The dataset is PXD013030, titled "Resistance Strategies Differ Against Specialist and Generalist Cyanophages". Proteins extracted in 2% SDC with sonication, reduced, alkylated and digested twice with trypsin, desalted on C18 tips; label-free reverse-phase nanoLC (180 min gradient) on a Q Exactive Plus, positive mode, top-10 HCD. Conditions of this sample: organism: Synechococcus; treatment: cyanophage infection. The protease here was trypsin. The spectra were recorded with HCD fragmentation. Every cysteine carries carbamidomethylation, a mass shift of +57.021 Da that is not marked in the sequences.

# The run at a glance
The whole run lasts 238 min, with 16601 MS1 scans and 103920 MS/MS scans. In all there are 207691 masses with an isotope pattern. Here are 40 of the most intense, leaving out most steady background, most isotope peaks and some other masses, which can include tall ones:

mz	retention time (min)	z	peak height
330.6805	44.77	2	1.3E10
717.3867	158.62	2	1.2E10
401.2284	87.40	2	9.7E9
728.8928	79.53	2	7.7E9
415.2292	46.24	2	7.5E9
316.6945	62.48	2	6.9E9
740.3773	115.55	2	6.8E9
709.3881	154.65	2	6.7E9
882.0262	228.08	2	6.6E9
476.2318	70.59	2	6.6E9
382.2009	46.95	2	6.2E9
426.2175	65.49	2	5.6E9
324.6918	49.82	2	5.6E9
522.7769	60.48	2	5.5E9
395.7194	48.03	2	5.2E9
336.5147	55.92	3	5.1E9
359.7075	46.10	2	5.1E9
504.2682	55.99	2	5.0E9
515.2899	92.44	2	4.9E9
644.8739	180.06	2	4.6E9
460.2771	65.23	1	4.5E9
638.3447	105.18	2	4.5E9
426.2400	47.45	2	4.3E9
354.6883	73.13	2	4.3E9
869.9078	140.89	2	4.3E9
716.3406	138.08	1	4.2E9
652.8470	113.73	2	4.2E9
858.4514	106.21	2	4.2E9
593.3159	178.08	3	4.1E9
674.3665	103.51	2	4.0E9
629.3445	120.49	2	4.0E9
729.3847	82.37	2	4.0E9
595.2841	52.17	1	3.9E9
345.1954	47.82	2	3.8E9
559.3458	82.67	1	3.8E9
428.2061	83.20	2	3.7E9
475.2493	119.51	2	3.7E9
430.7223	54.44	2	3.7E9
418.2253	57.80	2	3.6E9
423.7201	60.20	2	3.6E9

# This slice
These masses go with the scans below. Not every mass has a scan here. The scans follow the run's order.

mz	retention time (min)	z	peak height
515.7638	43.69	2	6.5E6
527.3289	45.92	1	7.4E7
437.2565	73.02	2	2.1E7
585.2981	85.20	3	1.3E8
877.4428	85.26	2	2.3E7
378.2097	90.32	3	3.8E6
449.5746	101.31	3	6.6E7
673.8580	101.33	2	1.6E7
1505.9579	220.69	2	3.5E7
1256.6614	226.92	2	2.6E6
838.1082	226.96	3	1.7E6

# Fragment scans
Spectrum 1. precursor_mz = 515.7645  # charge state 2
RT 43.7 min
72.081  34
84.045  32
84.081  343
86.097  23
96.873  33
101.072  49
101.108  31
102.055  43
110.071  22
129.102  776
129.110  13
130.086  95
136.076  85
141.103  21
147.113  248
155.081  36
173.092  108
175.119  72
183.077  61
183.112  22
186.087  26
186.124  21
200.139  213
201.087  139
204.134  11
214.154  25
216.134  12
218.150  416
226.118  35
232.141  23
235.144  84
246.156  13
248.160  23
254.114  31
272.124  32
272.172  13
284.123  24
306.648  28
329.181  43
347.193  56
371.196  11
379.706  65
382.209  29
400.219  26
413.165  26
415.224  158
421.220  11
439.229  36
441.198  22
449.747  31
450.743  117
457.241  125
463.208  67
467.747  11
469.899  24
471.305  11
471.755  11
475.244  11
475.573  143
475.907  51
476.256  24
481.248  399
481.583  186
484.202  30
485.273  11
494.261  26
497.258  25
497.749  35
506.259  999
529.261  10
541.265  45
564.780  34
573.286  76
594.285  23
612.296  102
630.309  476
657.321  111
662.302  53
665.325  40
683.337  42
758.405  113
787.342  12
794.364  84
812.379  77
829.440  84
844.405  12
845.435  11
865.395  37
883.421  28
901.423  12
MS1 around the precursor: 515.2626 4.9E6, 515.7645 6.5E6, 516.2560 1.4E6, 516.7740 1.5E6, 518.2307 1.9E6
Fragment assignments:
y1 147.113
y2 218.150
y3 347.193
y5 573.286
y6 630.309
y7 758.405
y7++ 379.706
y8 829.440
y8++ 415.224
y9++ 450.743
b2 201.087
b3 272.124
b4 400.219
b5 457.241
b7 683.337
b8 812.379
b9 883.421
y1-H2O 129.102
y1-NH3 130.086
y2-H2O 200.139
y3-H2O 329.181
y6-H2O 612.296
y7-NH3++ 371.196
b2-H2O 183.077
b3-H2O 254.114
b4-H2O 382.209
b5-H2O 439.229
b7-H2O 665.325
b8-H2O 794.364
a1 102.055
a2 173.092
p-H2O++ 506.259
internal GP 155.081
internal KG 186.124
internal GPE 284.123
internal GPEE 413.165
immonium E-H2O 84.045
immonium K-NH3 84.081
immonium K 101.108
Possible peptides:
1. EAAKGPEEAK selected as M+1 [high]

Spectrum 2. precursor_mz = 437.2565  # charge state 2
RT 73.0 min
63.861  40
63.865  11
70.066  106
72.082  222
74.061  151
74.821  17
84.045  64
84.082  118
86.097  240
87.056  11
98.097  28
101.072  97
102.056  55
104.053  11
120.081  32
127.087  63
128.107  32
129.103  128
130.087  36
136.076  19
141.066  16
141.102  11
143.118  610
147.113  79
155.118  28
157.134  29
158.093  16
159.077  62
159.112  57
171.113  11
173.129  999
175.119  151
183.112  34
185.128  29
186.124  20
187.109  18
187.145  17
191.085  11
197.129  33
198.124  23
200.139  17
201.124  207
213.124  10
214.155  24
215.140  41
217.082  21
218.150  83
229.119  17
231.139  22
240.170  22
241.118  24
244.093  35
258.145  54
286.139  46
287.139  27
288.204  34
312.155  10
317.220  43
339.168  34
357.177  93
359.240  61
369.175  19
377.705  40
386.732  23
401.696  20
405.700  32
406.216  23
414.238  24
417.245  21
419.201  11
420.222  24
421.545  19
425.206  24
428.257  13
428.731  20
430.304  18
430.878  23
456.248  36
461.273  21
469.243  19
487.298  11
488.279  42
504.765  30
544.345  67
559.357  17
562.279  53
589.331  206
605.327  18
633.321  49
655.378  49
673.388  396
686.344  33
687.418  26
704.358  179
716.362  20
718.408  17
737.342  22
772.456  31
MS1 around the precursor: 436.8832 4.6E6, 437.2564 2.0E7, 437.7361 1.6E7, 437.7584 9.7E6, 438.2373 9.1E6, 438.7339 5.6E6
Fragment assignments:
y1 147.113
y2 218.150
y3 317.220
y4 430.304
y5 544.345
y6 673.388
y7 772.456
y7++ 386.732
b2 201.124
y1-H2O 129.103
y1-NH3 130.087
y2-H2O 200.139
y6-H2O 655.378
b2-H2O 183.112
b3-H2O 312.155
a1 74.061
a2 173.129
internal VA-CO 143.118
internal VA 171.113
internal VE 229.119
internal EN 244.093
internal ENL-H2O 339.168
internal ENL 357.177
internal VENL 456.248
immonium V 72.082
immonium E-H2O 84.045
immonium K-NH3 84.082
immonium L/I 86.097
immonium N 87.056
immonium E 102.056
Possible peptides:
1. TVENLVAK [high]

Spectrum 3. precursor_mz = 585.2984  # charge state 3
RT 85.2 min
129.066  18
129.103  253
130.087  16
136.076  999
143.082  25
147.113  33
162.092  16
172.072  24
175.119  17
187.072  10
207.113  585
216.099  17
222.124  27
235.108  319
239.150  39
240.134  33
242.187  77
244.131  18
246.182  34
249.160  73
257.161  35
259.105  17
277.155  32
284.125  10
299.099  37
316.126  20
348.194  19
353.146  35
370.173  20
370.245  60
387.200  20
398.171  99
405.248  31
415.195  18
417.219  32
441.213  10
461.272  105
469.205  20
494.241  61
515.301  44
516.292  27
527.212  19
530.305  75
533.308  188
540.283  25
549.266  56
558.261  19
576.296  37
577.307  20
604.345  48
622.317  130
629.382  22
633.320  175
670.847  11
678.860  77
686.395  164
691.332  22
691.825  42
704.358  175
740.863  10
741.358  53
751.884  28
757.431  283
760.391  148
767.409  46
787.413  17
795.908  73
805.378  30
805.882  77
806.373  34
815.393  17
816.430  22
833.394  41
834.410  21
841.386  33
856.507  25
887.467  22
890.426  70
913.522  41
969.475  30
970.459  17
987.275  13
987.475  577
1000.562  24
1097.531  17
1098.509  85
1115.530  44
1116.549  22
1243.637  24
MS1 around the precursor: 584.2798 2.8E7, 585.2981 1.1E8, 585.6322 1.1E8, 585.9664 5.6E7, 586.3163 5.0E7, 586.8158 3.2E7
Fragment assignments:
y1 147.113
y2 246.182
y4 461.272
y5 576.296
y6 633.320
y7 704.358
y8 833.394
y9 890.426
y10 987.475
y10++ 494.241
y11 1115.530
y12 1243.637
y12++ 622.317
y13++ 678.860
y14++ 760.391
y15++ 795.908
b2 235.108
b3 398.171
b6 767.409
y1-H2O 129.103
y1-NH3 130.087
y8-H2O 815.393
y11-H2O 1097.531
y11-NH3 1098.509
y11-H2O++ 549.266
y14-NH3++ 751.884
a2 207.113
a3 370.173
internal AG 129.066
internal GE 187.072
internal SQ 216.099
internal LK 242.187
internal YL-CO 249.160
internal KQ 257.161
internal YL 277.155
internal PGE 284.125
internal AYL 348.194
internal LKQ 370.245
internal YLK 405.248
internal PGEAGD 527.212
internal YLKQ 533.308
immonium Y 136.076
Possible peptides:
1. YAYLKQPGEAGDSQVK [high]

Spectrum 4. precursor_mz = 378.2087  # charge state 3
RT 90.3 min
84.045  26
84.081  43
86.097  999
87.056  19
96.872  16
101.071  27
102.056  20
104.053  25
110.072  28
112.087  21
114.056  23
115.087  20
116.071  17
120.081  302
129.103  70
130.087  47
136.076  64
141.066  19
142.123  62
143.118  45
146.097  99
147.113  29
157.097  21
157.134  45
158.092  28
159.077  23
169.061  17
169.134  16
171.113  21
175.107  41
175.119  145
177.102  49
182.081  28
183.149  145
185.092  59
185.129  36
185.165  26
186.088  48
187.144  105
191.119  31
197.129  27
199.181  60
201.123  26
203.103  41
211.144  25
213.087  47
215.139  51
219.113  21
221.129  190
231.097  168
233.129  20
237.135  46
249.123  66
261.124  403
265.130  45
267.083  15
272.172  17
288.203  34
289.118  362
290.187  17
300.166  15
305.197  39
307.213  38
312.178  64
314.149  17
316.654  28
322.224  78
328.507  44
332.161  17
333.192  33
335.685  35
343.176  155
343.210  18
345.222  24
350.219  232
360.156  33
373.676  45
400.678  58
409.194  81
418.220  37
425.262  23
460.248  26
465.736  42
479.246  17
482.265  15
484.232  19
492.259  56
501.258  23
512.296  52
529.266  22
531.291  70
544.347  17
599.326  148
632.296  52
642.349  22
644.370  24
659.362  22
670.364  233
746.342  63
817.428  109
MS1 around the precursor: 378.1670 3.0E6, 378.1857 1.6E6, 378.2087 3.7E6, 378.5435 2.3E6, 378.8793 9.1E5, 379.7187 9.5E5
Fragment assignments:
y1 175.119
y2 312.178
y3 425.262
y4 512.296
y5 599.326
y5++ 300.166
y6 670.364
y6++ 335.685
y7 817.428
b2 215.139
y1-NH3 158.092
y9-H2O++ 501.258
b2-H2O 197.129
a2 187.144
immonium L/I 86.097
immonium H 110.072
immonium R-NH3 112.087
immonium F 120.081
Possible peptides:
1. ITTFASSIHR [high]

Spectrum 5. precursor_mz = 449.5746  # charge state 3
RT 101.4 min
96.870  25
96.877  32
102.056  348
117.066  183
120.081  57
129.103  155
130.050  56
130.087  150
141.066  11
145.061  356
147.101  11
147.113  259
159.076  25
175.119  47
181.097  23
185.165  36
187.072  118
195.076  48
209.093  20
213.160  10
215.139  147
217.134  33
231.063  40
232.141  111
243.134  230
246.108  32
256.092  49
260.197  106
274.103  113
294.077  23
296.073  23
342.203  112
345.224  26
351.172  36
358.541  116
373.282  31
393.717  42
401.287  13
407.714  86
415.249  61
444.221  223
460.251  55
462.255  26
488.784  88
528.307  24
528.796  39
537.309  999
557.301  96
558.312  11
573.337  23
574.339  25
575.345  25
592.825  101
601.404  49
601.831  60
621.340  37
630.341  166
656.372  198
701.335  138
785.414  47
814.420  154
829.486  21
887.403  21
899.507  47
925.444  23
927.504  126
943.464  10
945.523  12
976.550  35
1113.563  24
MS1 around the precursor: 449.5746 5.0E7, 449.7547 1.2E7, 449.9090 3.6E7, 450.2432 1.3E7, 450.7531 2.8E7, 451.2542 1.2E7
Fragment assignments:
y1 147.113
y2 260.197
y3 373.282
y7 829.486
y7++ 415.249
y8 976.550
y8++ 488.784
y9++ 537.309
y9+++ 358.541
y10++ 601.831
y11++ 630.341
b2 145.061
b3 274.103
y1-H2O 129.103
y1-NH3 130.087
y9-H2O++ 528.307
y9-NH3++ 528.796
y10-H2O++ 592.825
y11-H2O++ 621.340
b3-H2O 256.092
a2 117.066
a3 246.108
internal GE-CO 159.076
internal GE 187.072
internal EI-CO 215.139
internal EI 243.134
internal PFNRGE 701.335
immonium E 102.056
immonium F 120.081
Possible peptides:
1. SGEPFNRGEILK [high]

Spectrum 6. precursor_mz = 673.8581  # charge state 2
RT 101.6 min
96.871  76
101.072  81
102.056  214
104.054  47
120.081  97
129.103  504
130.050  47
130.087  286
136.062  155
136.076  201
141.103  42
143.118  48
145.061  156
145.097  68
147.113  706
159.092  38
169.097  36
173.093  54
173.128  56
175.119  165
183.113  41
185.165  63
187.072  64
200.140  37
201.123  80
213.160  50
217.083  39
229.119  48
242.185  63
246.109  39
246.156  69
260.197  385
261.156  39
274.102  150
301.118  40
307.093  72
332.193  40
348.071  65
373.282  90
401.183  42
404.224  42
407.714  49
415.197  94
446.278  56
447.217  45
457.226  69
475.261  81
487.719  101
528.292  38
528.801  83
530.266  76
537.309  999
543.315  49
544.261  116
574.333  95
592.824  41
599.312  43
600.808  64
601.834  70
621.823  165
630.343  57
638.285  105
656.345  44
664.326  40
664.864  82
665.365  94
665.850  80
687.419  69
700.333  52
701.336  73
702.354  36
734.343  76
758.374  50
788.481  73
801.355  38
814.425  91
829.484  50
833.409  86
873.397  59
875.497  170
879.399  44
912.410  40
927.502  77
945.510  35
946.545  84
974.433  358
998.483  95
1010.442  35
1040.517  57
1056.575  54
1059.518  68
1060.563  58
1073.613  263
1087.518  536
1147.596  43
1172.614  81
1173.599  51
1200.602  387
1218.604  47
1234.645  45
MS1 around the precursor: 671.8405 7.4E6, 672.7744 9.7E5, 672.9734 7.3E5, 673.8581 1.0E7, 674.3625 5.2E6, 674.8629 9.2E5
Same neutral mass as scan 5, in a different charge state and at about the same time. The peaks in common include scan 5's b3, y1, y2, y3, y7, y9++, y10++ and y11++.
Fragment assignments:
y1 147.113
y2 260.197
y3 373.282
y7 829.484
y9 1073.613
y9++ 537.309
y10++ 601.834
y11++ 630.343
b2 145.061
b3 274.102
b9 974.433
b9++ 487.719
b10 1087.518
b10++ 544.261
b11 1200.602
b11++ 600.808
y1-H2O 129.103
y1-NH3 130.087
y2-H2O 242.185
y9-NH3 1056.575
y9-NH3++ 528.801
y10-H2O++ 592.824
y11-NH3++ 621.823
a3 246.109
a10 1059.518
a11 1172.614
internal GE 187.072
internal PFNRGE 701.336
immonium E 102.056
immonium F 120.081
Possible peptides:
1. SGEPFNRGEILK [high]
Likely interfering peptide: ISSNASTIVASAAR, charge 2, m/z 674.36; its peaks: y1 175.119, b2 201.123, y2 246.156, y4 404.224, y5 475.261, y6 574.333, y7 687.419, y9 875.497, y13 1234.645

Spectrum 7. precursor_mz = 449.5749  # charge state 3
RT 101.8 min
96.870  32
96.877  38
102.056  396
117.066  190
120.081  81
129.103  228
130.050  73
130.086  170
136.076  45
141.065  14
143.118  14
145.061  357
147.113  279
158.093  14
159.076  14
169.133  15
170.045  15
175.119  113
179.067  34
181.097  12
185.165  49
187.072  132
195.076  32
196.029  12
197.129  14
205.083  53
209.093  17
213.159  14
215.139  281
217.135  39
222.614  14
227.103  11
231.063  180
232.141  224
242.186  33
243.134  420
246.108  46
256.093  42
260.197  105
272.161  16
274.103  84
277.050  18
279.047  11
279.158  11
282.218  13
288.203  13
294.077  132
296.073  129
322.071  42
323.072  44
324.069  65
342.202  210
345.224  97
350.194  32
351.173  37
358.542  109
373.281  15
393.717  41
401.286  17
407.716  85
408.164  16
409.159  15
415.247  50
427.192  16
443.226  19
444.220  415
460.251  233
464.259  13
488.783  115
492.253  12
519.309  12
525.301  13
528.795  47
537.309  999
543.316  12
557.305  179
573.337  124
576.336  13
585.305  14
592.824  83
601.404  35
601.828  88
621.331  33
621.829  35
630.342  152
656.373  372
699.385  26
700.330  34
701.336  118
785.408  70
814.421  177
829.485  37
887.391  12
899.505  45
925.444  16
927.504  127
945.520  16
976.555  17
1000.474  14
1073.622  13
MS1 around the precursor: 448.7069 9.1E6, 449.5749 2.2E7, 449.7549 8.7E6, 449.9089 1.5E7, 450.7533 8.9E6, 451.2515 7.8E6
The same precursor as scan 5 and at about the same time. Shared peaks include scan 5's y7, y7++, y8, y8++, y9++, y9+++, y10++ and y11++.
Fragment assignments:
y1 147.113
y2 260.197
y3 373.281
y7 829.485
y7++ 415.247
y8 976.555
y8++ 488.783
y9++ 537.309
y9+++ 358.542
y10++ 601.828
y11++ 630.342
b2 145.061
b3 274.103
y1-H2O 129.103
y1-NH3 130.086
y2-H2O 242.186
y9-NH3++ 528.795
y10-H2O++ 592.824
y11-H2O++ 621.331
y11-NH3++ 621.829
b3-H2O 256.093
a2 117.066
a3 246.108
internal PFNRGE 701.336
immonium E 102.056
immonium F 120.081
Possible peptides:
1. SGEPFNRGEILK [high]

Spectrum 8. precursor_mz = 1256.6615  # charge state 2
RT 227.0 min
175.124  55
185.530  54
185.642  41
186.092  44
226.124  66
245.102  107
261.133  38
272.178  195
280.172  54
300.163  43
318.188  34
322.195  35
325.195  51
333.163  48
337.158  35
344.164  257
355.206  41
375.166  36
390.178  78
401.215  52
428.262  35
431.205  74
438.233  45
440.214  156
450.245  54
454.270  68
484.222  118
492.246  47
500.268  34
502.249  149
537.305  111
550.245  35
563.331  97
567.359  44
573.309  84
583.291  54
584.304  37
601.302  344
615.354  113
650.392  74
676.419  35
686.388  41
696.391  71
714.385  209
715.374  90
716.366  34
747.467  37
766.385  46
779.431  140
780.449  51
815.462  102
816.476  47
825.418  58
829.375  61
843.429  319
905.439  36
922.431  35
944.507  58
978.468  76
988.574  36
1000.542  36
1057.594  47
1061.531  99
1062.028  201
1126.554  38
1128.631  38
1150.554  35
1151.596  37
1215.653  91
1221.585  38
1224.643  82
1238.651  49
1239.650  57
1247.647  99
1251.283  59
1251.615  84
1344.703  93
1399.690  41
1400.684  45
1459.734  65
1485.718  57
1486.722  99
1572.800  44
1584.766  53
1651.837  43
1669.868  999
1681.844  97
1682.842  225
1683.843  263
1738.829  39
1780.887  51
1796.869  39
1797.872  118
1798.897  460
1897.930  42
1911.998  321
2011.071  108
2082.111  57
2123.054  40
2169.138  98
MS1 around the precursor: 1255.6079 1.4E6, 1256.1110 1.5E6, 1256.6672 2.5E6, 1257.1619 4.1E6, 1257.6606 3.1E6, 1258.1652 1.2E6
Fragment assignments:
y3 401.215
y5 615.354
y7 815.462
y8 944.507
y9 1057.594
y10 1128.631
y11 1215.653
y12 1344.703
y13 1459.734
y14 1572.800
y15 1669.868
y16 1798.897
y17 1911.998
y18 2011.071
y19 2082.111
y20 2169.138
b3 344.164
b6 601.302
b7 714.385
b8 843.429
b18 1897.930
y15-H2O 1651.837
y16-H2O 1780.887
b5-CH4SO 438.233
b5-H2O 484.222
b6-CH4SO 537.305
b6-H2O 583.291
b7-CH4SO 650.392
b8-CH4SO 779.431
b8-H2O 825.418
a6 573.309
a7 686.388
p-CH4SO++ 1224.643
p-H2O++ 1247.647
internal PVSAV 454.270
Possible peptides:
1. M[+15.9949]PVSAVLEPLDESALESILTEPR [fairly high]

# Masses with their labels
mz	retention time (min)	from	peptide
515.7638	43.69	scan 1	EAAKGPEEAK selected as M+1
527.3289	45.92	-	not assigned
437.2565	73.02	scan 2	TVENLVAK
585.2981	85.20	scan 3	YAYLKQPGEAGDSQVK
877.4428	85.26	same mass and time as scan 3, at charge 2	YAYLKQPGEAGDSQVK
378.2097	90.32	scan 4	ITTFASSIHR
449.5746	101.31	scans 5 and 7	SGEPFNRGEILK
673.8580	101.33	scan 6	SGEPFNRGEILK
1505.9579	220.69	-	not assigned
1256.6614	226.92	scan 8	M[+15.9949]PVSAVLEPLDESALESILTEPR
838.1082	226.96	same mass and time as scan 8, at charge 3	M[+15.9949]PVSAVLEPLDESALESILTEPR